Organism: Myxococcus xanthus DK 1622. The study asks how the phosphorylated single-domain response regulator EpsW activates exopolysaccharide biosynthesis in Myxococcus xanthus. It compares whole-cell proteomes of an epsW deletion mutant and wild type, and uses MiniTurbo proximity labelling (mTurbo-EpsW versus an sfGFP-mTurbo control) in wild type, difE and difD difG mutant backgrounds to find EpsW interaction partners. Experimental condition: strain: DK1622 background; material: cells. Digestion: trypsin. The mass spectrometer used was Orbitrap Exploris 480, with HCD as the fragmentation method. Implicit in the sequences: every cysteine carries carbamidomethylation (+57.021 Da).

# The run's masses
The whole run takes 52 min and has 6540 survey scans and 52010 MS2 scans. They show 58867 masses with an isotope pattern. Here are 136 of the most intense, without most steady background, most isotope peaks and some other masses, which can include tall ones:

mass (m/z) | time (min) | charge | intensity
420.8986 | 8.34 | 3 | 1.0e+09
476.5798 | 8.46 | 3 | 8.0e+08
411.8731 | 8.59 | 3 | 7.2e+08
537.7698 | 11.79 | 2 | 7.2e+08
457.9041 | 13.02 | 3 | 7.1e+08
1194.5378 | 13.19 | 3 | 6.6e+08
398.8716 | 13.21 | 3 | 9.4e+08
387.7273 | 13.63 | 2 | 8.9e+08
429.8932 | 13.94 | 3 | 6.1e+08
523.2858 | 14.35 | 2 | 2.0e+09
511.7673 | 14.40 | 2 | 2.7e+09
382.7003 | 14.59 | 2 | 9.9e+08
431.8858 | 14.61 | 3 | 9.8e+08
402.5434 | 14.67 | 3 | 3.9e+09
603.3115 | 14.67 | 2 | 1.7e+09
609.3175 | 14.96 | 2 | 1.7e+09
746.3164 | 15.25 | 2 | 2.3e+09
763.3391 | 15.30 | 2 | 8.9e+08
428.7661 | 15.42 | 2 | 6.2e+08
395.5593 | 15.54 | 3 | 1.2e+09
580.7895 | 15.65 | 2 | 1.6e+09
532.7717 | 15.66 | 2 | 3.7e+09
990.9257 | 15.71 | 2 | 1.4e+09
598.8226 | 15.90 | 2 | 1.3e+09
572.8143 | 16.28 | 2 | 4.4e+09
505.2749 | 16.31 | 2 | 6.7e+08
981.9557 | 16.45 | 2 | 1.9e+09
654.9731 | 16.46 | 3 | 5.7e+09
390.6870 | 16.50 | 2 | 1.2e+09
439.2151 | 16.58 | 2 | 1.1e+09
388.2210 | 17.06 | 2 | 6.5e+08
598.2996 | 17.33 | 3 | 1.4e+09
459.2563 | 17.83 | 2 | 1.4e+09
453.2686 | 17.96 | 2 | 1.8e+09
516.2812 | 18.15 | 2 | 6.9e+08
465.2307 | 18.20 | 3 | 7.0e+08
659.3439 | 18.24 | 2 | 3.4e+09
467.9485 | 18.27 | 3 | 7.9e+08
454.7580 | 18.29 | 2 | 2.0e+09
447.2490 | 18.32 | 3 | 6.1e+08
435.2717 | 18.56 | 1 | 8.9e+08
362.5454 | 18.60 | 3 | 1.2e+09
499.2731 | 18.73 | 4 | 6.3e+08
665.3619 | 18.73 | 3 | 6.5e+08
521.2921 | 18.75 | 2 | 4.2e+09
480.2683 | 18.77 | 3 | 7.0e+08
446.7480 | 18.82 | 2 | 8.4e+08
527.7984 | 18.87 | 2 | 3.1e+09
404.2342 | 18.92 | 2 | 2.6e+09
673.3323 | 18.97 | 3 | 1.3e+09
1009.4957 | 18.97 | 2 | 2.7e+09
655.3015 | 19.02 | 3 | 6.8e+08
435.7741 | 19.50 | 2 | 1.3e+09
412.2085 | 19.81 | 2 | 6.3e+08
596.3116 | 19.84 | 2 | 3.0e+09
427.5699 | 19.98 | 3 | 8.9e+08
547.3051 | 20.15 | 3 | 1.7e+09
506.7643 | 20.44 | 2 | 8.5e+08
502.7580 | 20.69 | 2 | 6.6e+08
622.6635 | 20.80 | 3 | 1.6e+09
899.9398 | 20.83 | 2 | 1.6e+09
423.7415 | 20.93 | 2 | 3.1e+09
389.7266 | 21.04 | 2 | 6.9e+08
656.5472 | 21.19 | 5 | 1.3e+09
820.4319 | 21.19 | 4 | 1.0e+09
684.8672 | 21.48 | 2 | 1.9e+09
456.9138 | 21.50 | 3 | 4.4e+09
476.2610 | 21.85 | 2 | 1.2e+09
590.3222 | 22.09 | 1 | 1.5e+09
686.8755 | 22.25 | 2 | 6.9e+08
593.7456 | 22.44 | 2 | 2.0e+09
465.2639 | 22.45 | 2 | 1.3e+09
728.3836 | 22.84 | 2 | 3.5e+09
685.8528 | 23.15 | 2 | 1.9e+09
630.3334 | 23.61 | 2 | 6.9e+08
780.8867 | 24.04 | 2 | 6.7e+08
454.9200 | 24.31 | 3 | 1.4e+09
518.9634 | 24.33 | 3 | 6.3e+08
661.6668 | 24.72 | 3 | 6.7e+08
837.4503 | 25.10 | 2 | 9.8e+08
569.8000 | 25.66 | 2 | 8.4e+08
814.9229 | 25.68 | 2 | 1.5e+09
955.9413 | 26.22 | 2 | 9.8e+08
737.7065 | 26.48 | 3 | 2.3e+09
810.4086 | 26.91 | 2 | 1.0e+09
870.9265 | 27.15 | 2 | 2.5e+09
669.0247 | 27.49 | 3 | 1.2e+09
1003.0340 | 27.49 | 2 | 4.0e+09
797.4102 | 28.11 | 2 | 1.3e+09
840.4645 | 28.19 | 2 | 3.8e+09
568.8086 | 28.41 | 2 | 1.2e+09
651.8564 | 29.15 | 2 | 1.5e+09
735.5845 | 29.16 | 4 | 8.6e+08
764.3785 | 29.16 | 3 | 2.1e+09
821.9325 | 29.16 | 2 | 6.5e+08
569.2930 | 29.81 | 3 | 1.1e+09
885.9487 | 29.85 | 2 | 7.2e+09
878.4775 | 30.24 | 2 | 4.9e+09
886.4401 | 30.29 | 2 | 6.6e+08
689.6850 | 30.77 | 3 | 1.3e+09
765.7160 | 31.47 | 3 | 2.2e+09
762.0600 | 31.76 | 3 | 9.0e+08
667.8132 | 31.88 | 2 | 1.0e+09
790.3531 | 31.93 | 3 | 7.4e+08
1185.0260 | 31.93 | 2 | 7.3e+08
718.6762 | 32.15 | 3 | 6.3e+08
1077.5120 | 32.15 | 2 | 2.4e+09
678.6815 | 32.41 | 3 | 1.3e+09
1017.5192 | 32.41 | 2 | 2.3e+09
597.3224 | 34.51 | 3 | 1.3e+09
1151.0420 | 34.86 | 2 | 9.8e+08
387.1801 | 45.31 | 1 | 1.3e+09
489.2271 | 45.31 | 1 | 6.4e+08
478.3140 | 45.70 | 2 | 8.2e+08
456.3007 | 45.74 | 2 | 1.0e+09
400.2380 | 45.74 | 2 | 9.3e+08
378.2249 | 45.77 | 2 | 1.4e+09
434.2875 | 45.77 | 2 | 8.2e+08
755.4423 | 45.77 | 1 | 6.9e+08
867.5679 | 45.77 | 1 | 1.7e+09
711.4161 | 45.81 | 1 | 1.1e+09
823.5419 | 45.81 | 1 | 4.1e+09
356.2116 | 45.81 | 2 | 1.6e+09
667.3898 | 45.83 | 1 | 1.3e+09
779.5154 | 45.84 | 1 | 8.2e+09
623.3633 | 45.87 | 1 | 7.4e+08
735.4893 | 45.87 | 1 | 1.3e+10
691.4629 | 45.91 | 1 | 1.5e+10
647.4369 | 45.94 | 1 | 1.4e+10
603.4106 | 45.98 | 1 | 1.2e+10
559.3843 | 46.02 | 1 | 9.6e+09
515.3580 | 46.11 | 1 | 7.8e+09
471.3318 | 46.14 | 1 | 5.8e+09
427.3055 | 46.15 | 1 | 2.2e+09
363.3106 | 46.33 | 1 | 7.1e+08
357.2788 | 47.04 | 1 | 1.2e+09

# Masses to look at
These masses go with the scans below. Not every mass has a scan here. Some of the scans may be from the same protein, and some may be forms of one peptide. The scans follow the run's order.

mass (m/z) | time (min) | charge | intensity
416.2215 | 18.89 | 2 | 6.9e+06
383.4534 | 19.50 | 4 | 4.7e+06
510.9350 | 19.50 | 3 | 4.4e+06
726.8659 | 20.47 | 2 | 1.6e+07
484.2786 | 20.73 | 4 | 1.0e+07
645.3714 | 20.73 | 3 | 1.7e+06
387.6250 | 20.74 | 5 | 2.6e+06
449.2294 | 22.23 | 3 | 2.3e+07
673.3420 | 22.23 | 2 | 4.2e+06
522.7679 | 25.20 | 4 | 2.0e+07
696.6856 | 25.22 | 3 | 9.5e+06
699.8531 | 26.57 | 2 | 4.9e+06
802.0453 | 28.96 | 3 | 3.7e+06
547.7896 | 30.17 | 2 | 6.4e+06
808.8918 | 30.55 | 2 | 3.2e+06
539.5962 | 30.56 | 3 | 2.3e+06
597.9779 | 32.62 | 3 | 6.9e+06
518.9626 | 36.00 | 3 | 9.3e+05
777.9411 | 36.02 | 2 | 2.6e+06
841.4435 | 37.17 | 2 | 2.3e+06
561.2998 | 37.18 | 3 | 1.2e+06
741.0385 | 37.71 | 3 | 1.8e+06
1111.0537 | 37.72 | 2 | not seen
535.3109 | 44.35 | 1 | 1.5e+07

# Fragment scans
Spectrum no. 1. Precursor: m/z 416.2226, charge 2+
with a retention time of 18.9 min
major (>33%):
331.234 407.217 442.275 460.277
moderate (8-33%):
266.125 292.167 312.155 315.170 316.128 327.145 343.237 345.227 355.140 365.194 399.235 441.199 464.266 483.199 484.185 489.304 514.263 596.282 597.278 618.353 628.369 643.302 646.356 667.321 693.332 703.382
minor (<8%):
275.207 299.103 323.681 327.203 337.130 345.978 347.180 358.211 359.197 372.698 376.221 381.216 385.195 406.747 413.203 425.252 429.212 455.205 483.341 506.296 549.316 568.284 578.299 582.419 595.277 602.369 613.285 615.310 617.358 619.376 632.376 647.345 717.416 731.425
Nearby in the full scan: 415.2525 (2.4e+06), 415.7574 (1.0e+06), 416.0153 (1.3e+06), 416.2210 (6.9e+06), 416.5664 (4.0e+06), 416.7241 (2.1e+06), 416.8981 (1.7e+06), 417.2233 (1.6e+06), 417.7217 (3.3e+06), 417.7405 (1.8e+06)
Suggested sequence: QGWELAK
Assignment confidence: 0.75
Protein: DUF4139 domain-containing protein (MXAN_0657, Q1DEJ8), if the peptide is right
Assignments: 331.234: y(3) | 460.277: y(4) | 646.356: y(5) | 323.681: y(5)(2+) | 703.382: y(6) | 315.170: y(5)-17(2+) | 355.140: b(3)-17 | 483.199: b(4)-18 | 484.185: b(4)-17 | 596.282: b(5)-18 | 667.321: b(6)-18 | 407.217: prec-18(2+) | 316.128: int WE | 429.212: int WEL

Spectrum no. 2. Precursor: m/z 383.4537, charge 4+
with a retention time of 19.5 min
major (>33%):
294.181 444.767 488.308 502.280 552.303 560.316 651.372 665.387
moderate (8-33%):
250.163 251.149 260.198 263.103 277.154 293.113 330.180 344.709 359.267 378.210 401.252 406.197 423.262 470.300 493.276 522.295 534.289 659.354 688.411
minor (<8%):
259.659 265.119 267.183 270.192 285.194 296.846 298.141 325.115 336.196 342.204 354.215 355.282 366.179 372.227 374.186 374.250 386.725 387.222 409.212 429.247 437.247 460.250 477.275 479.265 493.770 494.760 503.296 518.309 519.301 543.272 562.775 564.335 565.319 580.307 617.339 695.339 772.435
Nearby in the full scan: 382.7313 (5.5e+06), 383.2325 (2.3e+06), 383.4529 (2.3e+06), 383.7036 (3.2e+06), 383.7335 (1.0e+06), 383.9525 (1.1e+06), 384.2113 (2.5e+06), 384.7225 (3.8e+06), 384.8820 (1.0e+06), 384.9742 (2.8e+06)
Suggested sequence: GKVSGNDTLHLDFK
Assignment confidence: 0.90
Protein: DUF4139 domain-containing protein (MXAN_0657, Q1DEJ8)
Assignments: 294.181: y(2) | 409.212: y(3) | 522.295: y(4) | 659.354: y(5) | 330.180: y(5)(2+) | 772.435: y(6) | 386.725: y(6)(2+) | 437.247: y(7)(2+) | 494.760: y(8)(2+) | 285.194: b(3) | 372.227: b(4) | 429.247: b(5) | 277.154: y(2)-17 | 378.210: y(6)-17(2+) | 543.272: y(9)-17(2+) | 267.183: b(3)-18 | 354.215: b(4)-18 | 401.252: a(5)

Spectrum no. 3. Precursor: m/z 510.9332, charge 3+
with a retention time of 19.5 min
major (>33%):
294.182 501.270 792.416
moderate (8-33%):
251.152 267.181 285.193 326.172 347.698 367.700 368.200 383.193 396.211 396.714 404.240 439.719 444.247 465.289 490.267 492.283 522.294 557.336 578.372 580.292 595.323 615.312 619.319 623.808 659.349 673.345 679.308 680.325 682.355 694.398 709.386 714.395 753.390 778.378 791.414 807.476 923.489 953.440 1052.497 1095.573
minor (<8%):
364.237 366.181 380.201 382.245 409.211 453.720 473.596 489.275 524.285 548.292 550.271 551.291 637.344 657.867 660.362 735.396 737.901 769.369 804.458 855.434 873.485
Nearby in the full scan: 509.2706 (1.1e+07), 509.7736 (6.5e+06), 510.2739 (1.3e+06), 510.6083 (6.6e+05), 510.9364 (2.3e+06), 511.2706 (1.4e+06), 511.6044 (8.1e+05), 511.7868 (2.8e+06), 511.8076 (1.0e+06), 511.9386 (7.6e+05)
Same neutral mass as scan 2, at another charge and at about the same time. Recurring here: that scan's b(3), y(2), y(3), y(4) and y(5).
Suggested sequence: GKVSGNDTLHLDFK
Assignment confidence: 0.99
Protein: DUF4139 domain-containing protein (MXAN_0657, Q1DEJ8)
Assignments: 294.182: y(2) | 409.211: y(3) | 522.294: y(4) | 659.349: y(5) | 873.485: y(7) | 580.292: y(10)(2+) | 623.808: y(11)(2+) | 673.345: y(12)(2+) | 285.193: b(3) | 619.319: b(12)(2+) | 267.181: b(3)-18

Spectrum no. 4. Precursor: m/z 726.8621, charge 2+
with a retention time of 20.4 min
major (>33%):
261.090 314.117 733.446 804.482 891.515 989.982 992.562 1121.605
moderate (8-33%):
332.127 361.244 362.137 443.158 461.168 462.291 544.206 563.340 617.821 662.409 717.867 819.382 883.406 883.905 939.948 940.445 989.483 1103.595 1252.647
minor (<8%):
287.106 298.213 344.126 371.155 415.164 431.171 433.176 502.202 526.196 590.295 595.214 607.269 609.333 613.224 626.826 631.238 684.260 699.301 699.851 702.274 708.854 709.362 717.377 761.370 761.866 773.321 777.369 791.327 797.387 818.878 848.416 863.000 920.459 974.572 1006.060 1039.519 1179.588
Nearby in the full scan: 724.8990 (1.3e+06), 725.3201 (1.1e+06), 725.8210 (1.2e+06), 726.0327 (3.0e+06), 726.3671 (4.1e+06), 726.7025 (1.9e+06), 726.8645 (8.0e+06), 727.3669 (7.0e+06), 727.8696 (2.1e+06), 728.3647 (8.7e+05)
Suggested sequence: EAMETSAAVTTLTK
Assignment confidence: 0.90
Protein: DUF4139 domain-containing protein (MXAN_0657, Q1DEJ8)
Assignments: 361.244: y(3) | 462.291: y(4) | 563.340: y(5) | 662.409: y(6) | 733.446: y(7) | 804.482: y(8) | 891.515: y(9) | 992.562: y(10) | 1121.605: y(11) | 1252.647: y(12) | 626.826: y(12)(2+) | 332.127: b(3) | 461.168: b(4) | 791.327: b(8) | 1103.595: y(11)-18 | 617.821: y(12)-18(2+) | 314.117: b(3)-18 | 443.158: b(4)-18 | 544.206: b(5)-18 | 631.238: b(6)-18 | 702.274: b(7)-18 | 773.321: b(8)-18 | 433.176: a(4) | 717.867: prec-18(2+) | 261.090: int ME | 344.126: int MET-18 | 362.137: int MET

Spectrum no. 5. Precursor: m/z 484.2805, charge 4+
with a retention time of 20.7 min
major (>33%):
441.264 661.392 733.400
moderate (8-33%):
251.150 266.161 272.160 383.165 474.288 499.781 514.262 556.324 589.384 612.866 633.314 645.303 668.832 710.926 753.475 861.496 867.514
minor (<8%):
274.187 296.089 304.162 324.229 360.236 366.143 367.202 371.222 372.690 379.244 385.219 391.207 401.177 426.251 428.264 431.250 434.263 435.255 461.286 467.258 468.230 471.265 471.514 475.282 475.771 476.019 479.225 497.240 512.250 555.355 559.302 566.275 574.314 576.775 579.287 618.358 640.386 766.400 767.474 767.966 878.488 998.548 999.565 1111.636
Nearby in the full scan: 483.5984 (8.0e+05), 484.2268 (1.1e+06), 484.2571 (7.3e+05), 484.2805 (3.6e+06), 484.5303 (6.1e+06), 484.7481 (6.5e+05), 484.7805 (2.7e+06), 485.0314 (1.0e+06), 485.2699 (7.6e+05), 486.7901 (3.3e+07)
Suggested sequence: NQSALVPILHKPFEGKR
Assignment confidence: 0.99
Protein: DUF4139 domain-containing protein (MXAN_0657, Q1DEJ8)
Assignments: 360.236: y(3) | 733.400: y(6) | 367.202: y(6)(2+) | 861.496: y(7) | 431.250: y(7)(2+) | 998.548: y(8) | 499.781: y(8)(2+) | 1111.636: y(9) | 556.324: y(9)(2+) | 371.222: y(9)(3+) | 612.866: y(10)(2+) | 661.392: y(11)(2+) | 441.264: y(11)(3+) | 710.926: y(12)(2+) | 474.288: y(12)(3+) | 767.474: y(13)(2+) | 401.177: b(4) | 514.262: b(5) | 471.265: y(4)-18 | 383.165: b(4)-18 | 497.240: b(5)-17 | 251.150: int LH | 266.161: int HK | 272.160: int SAL | 324.229: int PIL | 379.244: int LHK | 461.286: int PILH | 589.384: int PILHK

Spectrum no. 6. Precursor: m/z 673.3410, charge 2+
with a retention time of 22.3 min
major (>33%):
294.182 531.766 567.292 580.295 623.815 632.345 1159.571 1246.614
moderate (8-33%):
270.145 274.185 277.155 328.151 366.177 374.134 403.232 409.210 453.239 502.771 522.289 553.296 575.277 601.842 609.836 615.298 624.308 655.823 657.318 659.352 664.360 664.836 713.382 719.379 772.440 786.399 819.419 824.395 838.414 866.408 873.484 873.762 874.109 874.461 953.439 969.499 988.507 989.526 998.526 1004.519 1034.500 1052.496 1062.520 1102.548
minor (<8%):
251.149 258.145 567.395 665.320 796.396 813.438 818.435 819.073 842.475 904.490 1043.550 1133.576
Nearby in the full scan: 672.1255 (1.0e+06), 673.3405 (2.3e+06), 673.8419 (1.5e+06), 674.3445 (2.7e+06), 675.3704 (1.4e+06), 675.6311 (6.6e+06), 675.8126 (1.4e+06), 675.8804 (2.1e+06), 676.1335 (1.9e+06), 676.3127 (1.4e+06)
Relative to scan 3, this peptide measures about 185.11 Da lighter. Recurring here: that scan's y(2), y(3), y(4), y(5), y(7), y(10)(2+) and y(11)(2+).
Suggested sequence: VSGNDTLHLDFK
Assignment confidence: 0.99
Protein: DUF4139 domain-containing protein (MXAN_0657, Q1DEJ8)
Assignments: 294.182: y(2) | 409.210: y(3) | 522.289: y(4) | 659.352: y(5) | 772.440: y(6) | 873.484: y(7) | 988.507: y(8) | 1102.548: y(9) | 1159.571: y(10) | 580.295: y(10)(2+) | 1246.614: y(11) | 623.815: y(11)(2+) | 824.395: b(8) | 1052.496: b(10) | 277.155: y(2)-17 | 615.298: y(11)-17(2+) | 1034.500: b(10)-18 | 796.396: a(8) | 664.836: prec-17(2+) | 251.149: int LH | 366.177: int HLD | 374.134: int SGND

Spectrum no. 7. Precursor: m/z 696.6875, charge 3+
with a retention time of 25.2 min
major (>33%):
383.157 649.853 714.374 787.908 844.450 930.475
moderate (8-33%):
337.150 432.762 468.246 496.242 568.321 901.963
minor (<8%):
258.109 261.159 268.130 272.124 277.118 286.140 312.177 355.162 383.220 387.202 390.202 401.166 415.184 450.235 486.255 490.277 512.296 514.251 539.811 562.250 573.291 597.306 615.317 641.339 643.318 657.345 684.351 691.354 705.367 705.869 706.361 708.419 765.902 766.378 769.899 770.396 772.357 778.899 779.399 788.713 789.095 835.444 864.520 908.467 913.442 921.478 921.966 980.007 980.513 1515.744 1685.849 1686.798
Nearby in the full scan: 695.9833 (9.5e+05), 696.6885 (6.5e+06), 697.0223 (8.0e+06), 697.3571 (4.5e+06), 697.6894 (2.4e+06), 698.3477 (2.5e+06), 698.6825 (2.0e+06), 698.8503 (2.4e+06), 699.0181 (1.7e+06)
Suggested sequence: EVGDLFEYGVDRPVTVHR
Assignment confidence: 0.99
Protein: DUF4139 domain-containing protein (MXAN_0657, Q1DEJ8)
Assignments: 312.177: y(2) | 512.296: y(4) | 708.419: y(6) | 864.520: y(7) | 432.762: y(7)(2+) | 490.277: y(8)(2+) | 539.811: y(9)(2+) | 568.321: y(10)(2+) | 649.853: y(11)(2+) | 714.374: y(12)(2+) | 787.908: y(13)(2+) | 844.450: y(14)(2+) | 901.963: y(15)(2+) | 930.475: y(16)(2+) | 980.007: y(17)(2+) | 286.140: b(3) | 401.166: b(4) | 514.251: b(5) | 641.339: y(11)-17(2+) | 705.367: y(12)-18(2+) | 778.899: y(13)-18(2+) | 779.399: y(13)-17(2+) | 835.444: y(14)-18(2+) | 921.478: y(16)-18(2+) | 921.966: y(16)-17(2+) | 268.130: b(3)-18 | 383.157: b(4)-18 | 496.242: b(5)-18 | 772.357: b(7)-18 | 486.255: a(5) | 261.159: int LF | 272.124: int VGD | 277.118: int FE | 390.202: int LFE | 705.869: y(12)-18(2+) isotope | 980.513: y(17)(2+) isotope

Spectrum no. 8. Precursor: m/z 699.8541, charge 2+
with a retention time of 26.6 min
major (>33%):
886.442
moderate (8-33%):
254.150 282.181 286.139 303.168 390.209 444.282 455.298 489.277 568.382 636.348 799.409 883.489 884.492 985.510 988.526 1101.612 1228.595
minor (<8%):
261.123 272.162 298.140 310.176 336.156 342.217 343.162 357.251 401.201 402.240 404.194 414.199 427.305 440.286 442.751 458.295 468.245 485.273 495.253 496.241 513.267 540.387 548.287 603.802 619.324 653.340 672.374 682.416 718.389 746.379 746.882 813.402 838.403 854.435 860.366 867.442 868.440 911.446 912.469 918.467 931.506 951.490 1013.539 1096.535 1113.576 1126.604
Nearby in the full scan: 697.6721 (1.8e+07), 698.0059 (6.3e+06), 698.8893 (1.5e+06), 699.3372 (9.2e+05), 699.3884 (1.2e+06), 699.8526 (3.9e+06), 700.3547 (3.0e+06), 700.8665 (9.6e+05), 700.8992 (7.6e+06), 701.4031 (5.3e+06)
Suggested sequence: GLDQVSYFVSQR
Assignment confidence: 0.99
Protein: DUF4139 domain-containing protein (MXAN_0657, Q1DEJ8)
Assignments: 390.209: y(3) | 489.277: y(4) | 636.348: y(5) | 799.409: y(6) | 886.442: y(7) | 985.510: y(8) | 1113.576: y(9) | 1228.595: y(10) | 286.139: b(3) | 414.199: b(4) | 513.267: b(5) | 1096.535: b(10) | 619.324: y(5)-17 | 548.287: y(9)-18(2+) | 495.253: b(5)-18 | 496.241: b(5)-17 | 485.273: a(5) | 343.162: int DQV

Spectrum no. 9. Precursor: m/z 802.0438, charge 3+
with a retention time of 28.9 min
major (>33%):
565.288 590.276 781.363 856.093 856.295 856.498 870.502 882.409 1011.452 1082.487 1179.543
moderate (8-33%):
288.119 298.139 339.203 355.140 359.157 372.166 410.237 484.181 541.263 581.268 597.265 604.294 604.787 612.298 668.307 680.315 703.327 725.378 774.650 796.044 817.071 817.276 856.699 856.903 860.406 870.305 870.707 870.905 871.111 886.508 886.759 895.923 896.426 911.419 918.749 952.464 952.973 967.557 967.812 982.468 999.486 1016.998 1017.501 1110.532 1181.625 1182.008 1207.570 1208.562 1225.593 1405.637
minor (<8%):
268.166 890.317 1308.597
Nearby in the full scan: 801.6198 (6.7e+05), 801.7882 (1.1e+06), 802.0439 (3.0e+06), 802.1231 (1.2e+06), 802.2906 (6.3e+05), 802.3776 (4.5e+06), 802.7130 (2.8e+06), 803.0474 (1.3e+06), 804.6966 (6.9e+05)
Suggested sequence: QGWELAKDAPEPAETTDGFWR
Assignment confidence: 0.99
Protein: DUF4139 domain-containing protein (MXAN_0657, Q1DEJ8)
Assignments: 565.288: y(4) | 680.315: y(5) | 781.363: y(6) | 882.409: y(7) | 1011.452: y(8) | 1082.487: y(9) | 1179.543: y(10) | 590.276: y(10)(2+) | 1308.597: y(11) | 1405.637: y(12) | 703.327: y(12)(2+) | 860.406: y(15)(2+) | 895.923: y(16)(2+) | 952.464: y(17)(2+) | 372.166: b(3) | 999.486: b(9) | 1225.593: b(11) | 581.268: y(10)-18(2+) | 355.140: b(3)-17 | 484.181: b(4)-17 | 597.265: b(5)-17 | 668.307: b(6)-17 | 911.419: b(8)-17 | 982.468: b(9)-17 | 1207.570: b(11)-18 | 1208.562: b(11)-17 | 604.294: b(11)-18(2+) | 604.787: b(11)-17(2+) | 796.044: prec-18(3+) | 298.139: int APE | 896.426: y(16)(2+) isotope | 952.973: y(17)(2+) isotope

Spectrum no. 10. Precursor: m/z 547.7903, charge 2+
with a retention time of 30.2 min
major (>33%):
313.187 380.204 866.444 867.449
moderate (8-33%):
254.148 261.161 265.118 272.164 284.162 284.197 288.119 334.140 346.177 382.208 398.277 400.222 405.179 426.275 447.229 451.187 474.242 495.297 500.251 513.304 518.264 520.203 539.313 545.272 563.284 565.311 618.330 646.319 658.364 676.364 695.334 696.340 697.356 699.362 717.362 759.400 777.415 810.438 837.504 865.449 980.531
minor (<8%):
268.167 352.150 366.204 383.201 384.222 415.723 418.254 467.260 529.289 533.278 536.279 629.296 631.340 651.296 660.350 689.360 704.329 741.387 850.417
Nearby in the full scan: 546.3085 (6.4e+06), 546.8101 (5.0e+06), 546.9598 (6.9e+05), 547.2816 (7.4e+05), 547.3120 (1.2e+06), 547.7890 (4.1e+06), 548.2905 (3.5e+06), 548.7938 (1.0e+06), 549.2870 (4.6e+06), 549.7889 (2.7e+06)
Suggested sequence: IQALSYTADL
Assignment confidence: 0.98
Protein: DUF4139 domain-containing protein (MXAN_0657, Q1DEJ8)
Assignments: 313.187: b(3) | 426.275: b(4) | 513.304: b(5) | 676.364: b(6) | 777.415: b(7) | 651.296: y(6)-18 | 495.297: b(5)-18 | 759.400: b(7)-18 | 398.277: a(4) | 288.119: int TAD | 334.140: int SYT-18 | 352.150: int SYT | 400.222: int QALS

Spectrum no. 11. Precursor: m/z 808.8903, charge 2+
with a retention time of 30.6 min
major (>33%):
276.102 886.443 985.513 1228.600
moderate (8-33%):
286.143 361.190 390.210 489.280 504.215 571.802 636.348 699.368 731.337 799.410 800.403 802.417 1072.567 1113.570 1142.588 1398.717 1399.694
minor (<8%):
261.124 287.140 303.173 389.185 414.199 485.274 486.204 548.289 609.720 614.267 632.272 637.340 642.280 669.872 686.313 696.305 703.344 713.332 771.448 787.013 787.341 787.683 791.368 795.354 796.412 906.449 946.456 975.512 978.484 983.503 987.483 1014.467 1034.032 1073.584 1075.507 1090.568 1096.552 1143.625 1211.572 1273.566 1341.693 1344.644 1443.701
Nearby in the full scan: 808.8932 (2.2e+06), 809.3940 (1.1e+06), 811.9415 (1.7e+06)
Compared with scan 8, this peptide measures about 218.07 Da heavier. The peaks in common include that scan's y(3), y(4), y(5), y(6), y(7), y(8), y(9) and y(10). Moved by the same mass: that scan's b(3) to 504.215 (b(5) here), b(4) to 632.272 (b(6) here), b(5) to 731.337 (b(7) here).
Suggested sequence: SMGLDQVSYFVSQR
Assignment confidence: 0.99
Protein: DUF4139 domain-containing protein (MXAN_0657, Q1DEJ8)
Assignments: 390.210: y(3) | 489.280: y(4) | 636.348: y(5) | 799.410: y(6) | 886.443: y(7) | 985.513: y(8) | 1113.570: y(9) | 1228.600: y(10) | 1341.693: y(11) | 1398.717: y(12) | 276.102: b(3) | 389.185: b(4) | 504.215: b(5) | 632.272: b(6) | 731.337: b(7) | 1096.552: y(9)-17 | 548.289: y(9)-18(2+) | 1211.572: y(10)-17 | 486.204: b(5)-18 | 614.267: b(6)-18 | 713.332: b(7)-18 | 361.190: a(4) | 703.344: a(7) | 414.199: int GLDQ

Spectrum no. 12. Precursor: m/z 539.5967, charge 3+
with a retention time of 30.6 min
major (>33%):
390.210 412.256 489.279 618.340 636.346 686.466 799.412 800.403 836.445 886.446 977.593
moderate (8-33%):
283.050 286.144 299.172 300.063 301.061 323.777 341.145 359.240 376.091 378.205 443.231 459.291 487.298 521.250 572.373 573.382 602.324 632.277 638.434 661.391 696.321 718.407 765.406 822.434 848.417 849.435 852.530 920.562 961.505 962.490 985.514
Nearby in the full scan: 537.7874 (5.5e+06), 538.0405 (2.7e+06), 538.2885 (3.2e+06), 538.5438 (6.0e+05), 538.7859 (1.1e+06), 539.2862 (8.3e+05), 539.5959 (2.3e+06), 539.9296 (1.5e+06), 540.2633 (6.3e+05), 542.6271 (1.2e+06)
The same neutral mass as scan 11, in a different charge state and at about the same time. The peaks in common include scan 11's b(6), y(3), y(4), y(5), y(6), y(7) and y(8).
Suggested sequence: SMGLDQVSYFVSQR
Assignment confidence: 0.90
Protein: DUF4139 domain-containing protein (MXAN_0657, Q1DEJ8)
Assignments: 390.210: y(3) | 489.279: y(4) | 636.346: y(5) | 799.412: y(6) | 886.446: y(7) | 985.514: y(8) | 632.277: b(6) | 618.340: y(5)-18

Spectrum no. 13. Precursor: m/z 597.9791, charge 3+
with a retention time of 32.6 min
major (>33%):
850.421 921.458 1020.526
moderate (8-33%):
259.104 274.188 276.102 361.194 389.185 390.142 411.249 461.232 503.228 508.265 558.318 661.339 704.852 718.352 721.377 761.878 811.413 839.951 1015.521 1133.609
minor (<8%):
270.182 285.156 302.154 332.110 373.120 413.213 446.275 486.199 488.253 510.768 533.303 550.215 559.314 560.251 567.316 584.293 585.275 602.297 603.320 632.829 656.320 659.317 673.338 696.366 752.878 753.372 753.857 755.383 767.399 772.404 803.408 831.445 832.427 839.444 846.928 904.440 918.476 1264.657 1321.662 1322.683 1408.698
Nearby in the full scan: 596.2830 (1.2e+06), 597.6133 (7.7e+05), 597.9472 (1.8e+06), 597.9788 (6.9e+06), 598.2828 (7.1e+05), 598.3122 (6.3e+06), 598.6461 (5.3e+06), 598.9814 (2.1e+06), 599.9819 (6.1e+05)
Suggested sequence: VAVNSGMLVAEYFHVR
Assignment confidence: 0.99
Protein: DUF4139 domain-containing protein (MXAN_0657, Q1DEJ8)
Assignments: 274.188: y(2) | 411.249: y(3) | 558.318: y(4) | 721.377: y(5) | 361.194: y(5)(2+) | 850.421: y(6) | 921.458: y(7) | 461.232: y(7)(2+) | 1020.526: y(8) | 510.768: y(8)(2+) | 1133.609: y(9) | 567.316: y(9)(2+) | 1264.657: y(10) | 632.829: y(10)(2+) | 1321.662: y(11) | 661.339: y(11)(2+) | 1408.698: y(12) | 704.852: y(12)(2+) | 761.878: y(13)(2+) | 811.413: y(14)(2+) | 846.928: y(15)(2+) | 270.182: b(3) | 659.317: b(7) | 772.404: b(8) | 904.440: y(7)-17 | 752.878: y(13)-18(2+) | 753.372: y(13)-17(2+) | 755.383: b(8)-17 | 259.104: int NSG | 276.102: int SGM | 285.156: int AVN | 302.154: int GML | 389.185: int SGML | 390.142: int NSGM

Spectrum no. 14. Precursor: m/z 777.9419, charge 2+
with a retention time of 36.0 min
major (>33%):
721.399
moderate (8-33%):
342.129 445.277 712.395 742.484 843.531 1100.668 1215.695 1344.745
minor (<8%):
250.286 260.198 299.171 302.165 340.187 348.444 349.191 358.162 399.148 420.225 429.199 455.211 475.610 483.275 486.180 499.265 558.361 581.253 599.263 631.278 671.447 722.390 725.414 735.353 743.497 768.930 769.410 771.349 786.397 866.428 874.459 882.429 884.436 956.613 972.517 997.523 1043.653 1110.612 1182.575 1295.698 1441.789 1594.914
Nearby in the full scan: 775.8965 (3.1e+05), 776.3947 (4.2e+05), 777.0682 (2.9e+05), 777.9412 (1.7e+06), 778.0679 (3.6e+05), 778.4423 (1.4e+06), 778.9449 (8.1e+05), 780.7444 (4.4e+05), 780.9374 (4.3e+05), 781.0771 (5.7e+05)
Suggested sequence: IPEDGSLTALLGQIK
Assignment confidence: 0.99
Protein: DUF4139 domain-containing protein (MXAN_0657, Q1DEJ8)
Assignments: 260.198: y(2) | 445.277: y(4) | 558.361: y(5) | 671.447: y(6) | 742.484: y(7) | 843.531: y(8) | 956.613: y(9) | 1043.653: y(10) | 1100.668: y(11) | 1215.695: y(12) | 1344.745: y(13) | 1441.789: y(14) | 721.399: y(14)(2+) | 340.187: b(3) | 455.211: b(4) | 599.263: b(6) | 884.436: b(9) | 997.523: b(10) | 1110.612: b(11) | 1295.698: b(13) | 712.395: y(14)-18(2+) | 581.253: b(6)-18 | 866.428: b(9)-18 | 768.930: prec-18(2+) | 299.171: int LGQ | 342.129: int PED | 399.148: int PEDG | 486.180: int PEDGS

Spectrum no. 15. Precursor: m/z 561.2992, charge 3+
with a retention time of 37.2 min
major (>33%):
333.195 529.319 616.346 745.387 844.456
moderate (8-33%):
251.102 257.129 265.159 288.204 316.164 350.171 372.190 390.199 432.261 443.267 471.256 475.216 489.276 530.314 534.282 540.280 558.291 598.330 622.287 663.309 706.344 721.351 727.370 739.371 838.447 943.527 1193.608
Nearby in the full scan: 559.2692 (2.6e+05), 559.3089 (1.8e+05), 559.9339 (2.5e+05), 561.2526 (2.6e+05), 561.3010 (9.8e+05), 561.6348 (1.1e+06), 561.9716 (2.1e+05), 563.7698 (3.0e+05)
Suggested sequence: ELFVSYVVESPVWK
Assignment confidence: 0.99
Protein: DUF4139 domain-containing protein (MXAN_0657, Q1DEJ8)
Assignments: 333.195: y(2) | 432.261: y(3) | 529.319: y(4) | 265.159: y(4)(2+) | 616.346: y(5) | 745.387: y(6) | 844.456: y(7) | 943.527: y(8) | 1193.608: y(10) | 390.199: b(3) | 489.276: b(4) | 739.371: b(6) | 838.447: b(7) | 316.164: y(2)-17 | 598.330: y(5)-18 | 727.370: y(6)-18 | 372.190: b(3)-18 | 471.256: b(4)-18 | 558.291: b(5)-18 | 721.351: b(6)-18 | 251.102: int SY | 350.171: int VSY

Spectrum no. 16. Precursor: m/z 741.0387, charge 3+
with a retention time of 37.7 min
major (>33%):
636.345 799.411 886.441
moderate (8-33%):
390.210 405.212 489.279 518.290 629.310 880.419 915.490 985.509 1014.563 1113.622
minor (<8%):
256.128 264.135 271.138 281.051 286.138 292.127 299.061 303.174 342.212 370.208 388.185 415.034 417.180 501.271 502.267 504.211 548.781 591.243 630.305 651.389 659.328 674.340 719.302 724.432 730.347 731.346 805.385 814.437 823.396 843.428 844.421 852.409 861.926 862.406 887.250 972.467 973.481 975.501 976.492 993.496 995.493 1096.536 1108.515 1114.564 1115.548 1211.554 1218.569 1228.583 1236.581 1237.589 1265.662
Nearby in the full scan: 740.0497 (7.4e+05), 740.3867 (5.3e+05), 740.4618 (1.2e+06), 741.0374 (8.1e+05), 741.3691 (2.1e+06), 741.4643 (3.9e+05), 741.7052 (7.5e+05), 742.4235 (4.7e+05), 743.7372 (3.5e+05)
Relative to scan 12, this peptide measures about 604.33 Da heavier. Shared peaks include that scan's y(3), y(4), y(5), y(6), y(7) and y(8). Shifted by that mass: scan 12's b(6) to 1236.581 (b(11) here).
Suggested sequence: QYLISSMGLDQVSYFVSQR
Assignment confidence: 0.99
Protein: DUF4139 domain-containing protein (MXAN_0657, Q1DEJ8)
Assignments: 303.174: y(2) | 390.210: y(3) | 489.279: y(4) | 636.345: y(5) | 799.411: y(6) | 886.441: y(7) | 985.509: y(8) | 1228.583: y(10) | 852.409: y(15)(2+) | 292.127: b(2) | 405.212: b(3) | 518.290: b(4) | 823.396: b(7) | 880.419: b(8) | 993.496: b(9) | 1108.515: b(10) | 1236.581: b(11) | 1096.536: y(9)-17 | 548.781: y(9)-17(2+) | 1211.554: y(10)-17 | 388.185: b(3)-17 | 501.271: b(4)-17 | 674.340: b(6)-18 | 805.385: b(7)-18 | 862.406: b(8)-18 | 975.501: b(9)-18 | 976.492: b(9)-17 | 1218.569: b(11)-18 | 264.135: a(2) | 286.138: int GLD | 417.180: int MGLD | 1237.589: b(11) isotope
Likely co-fragmented peptide: GGGVVVVTYPFIFK, 2+, precursor 741.92. Ions: 271.138: b(4) | 370.208: b(5) | 915.490: y(7) | 1014.563: y(8) | 1113.622: y(9)

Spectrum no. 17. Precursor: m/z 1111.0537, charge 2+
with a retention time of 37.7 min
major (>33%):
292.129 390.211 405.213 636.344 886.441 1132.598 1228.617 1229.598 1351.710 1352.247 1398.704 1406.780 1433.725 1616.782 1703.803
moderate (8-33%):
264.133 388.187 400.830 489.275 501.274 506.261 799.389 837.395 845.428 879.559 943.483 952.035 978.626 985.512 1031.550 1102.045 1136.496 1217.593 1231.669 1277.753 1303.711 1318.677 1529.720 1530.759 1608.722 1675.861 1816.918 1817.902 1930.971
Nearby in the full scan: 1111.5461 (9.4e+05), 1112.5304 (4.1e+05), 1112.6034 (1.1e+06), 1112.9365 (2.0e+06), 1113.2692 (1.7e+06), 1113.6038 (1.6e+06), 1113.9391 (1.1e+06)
The same neutral mass as scan 16, in a different charge state and at about the same time. The peaks in common include scan 16's b(2), b(3), y(3), y(4), y(5), y(7) and y(8).
Suggested sequence: QYLISSMGLDQVSYFVSQR
Assignment confidence: 0.99
Protein: DUF4139 domain-containing protein (MXAN_0657, Q1DEJ8)
Assignments: 390.211: y(3) | 489.275: y(4) | 636.344: y(5) | 886.441: y(7) | 985.512: y(8) | 1228.617: y(10) | 1398.704: y(12) | 1529.720: y(13) | 1616.782: y(14) | 1703.803: y(15) | 1816.918: y(16) | 292.129: b(2) | 405.213: b(3) | 388.187: b(3)-17 | 501.274: b(4)-17 | 264.133: a(2) | 1102.045: prec-18(2+)

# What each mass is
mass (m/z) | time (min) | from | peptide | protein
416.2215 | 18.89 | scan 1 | QGWELAK (uncertain) | DUF4139 domain-containing protein (Q1DEJ8), if the peptide is right
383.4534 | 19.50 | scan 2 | GKVSGNDTLHLDFK | DUF4139 domain-containing protein (Q1DEJ8)
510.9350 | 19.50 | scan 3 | GKVSGNDTLHLDFK | DUF4139 domain-containing protein (Q1DEJ8)
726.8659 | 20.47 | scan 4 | EAMETSAAVTTLTK | DUF4139 domain-containing protein (Q1DEJ8)
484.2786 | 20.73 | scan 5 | NQSALVPILHKPFEGKR | DUF4139 domain-containing protein (Q1DEJ8)
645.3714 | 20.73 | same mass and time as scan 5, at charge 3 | NQSALVPILHKPFEGKR | DUF4139 domain-containing protein (Q1DEJ8)
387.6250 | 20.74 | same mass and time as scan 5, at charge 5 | NQSALVPILHKPFEGKR | DUF4139 domain-containing protein (Q1DEJ8)
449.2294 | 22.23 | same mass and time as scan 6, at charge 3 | VSGNDTLHLDFK | DUF4139 domain-containing protein (Q1DEJ8)
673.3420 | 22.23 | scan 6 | VSGNDTLHLDFK | DUF4139 domain-containing protein (Q1DEJ8)
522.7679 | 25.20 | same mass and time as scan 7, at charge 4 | EVGDLFEYGVDRPVTVHR | DUF4139 domain-containing protein (Q1DEJ8)
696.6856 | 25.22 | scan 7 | EVGDLFEYGVDRPVTVHR | DUF4139 domain-containing protein (Q1DEJ8)
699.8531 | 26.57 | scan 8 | GLDQVSYFVSQR | DUF4139 domain-containing protein (Q1DEJ8)
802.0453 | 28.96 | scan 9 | QGWELAKDAPEPAETTDGFWR | DUF4139 domain-containing protein (Q1DEJ8)
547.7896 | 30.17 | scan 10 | IQALSYTADL | DUF4139 domain-containing protein (Q1DEJ8)
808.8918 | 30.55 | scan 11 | SMGLDQVSYFVSQR | DUF4139 domain-containing protein (Q1DEJ8)
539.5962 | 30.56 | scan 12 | SMGLDQVSYFVSQR | DUF4139 domain-containing protein (Q1DEJ8)
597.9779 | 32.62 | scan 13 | VAVNSGMLVAEYFHVR | DUF4139 domain-containing protein (Q1DEJ8)
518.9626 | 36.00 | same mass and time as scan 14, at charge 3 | IPEDGSLTALLGQIK | DUF4139 domain-containing protein (Q1DEJ8)
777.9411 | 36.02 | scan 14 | IPEDGSLTALLGQIK | DUF4139 domain-containing protein (Q1DEJ8)
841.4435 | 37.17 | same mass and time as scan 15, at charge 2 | ELFVSYVVESPVWK | DUF4139 domain-containing protein (Q1DEJ8)
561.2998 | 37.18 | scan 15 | ELFVSYVVESPVWK | DUF4139 domain-containing protein (Q1DEJ8)
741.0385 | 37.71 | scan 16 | QYLISSMGLDQVSYFVSQR | DUF4139 domain-containing protein (Q1DEJ8)
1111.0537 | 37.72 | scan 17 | QYLISSMGLDQVSYFVSQR | DUF4139 domain-containing protein (Q1DEJ8)
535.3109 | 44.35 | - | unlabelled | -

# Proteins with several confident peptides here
- Scans 2, 3, 4, 5, 6, 7, 8, 9, 10, 11, 12, 13, 14, 15, 16 and 17: 13 peptides of DUF4139 domain-containing protein (MXAN_0657, Q1DEJ8). These scans cover residues 37-50, 93-107, 203-216, 343-391, 472-487, 510-530, 554-572 and 672-681 of its 681 residues. Scan 1 may belong here too.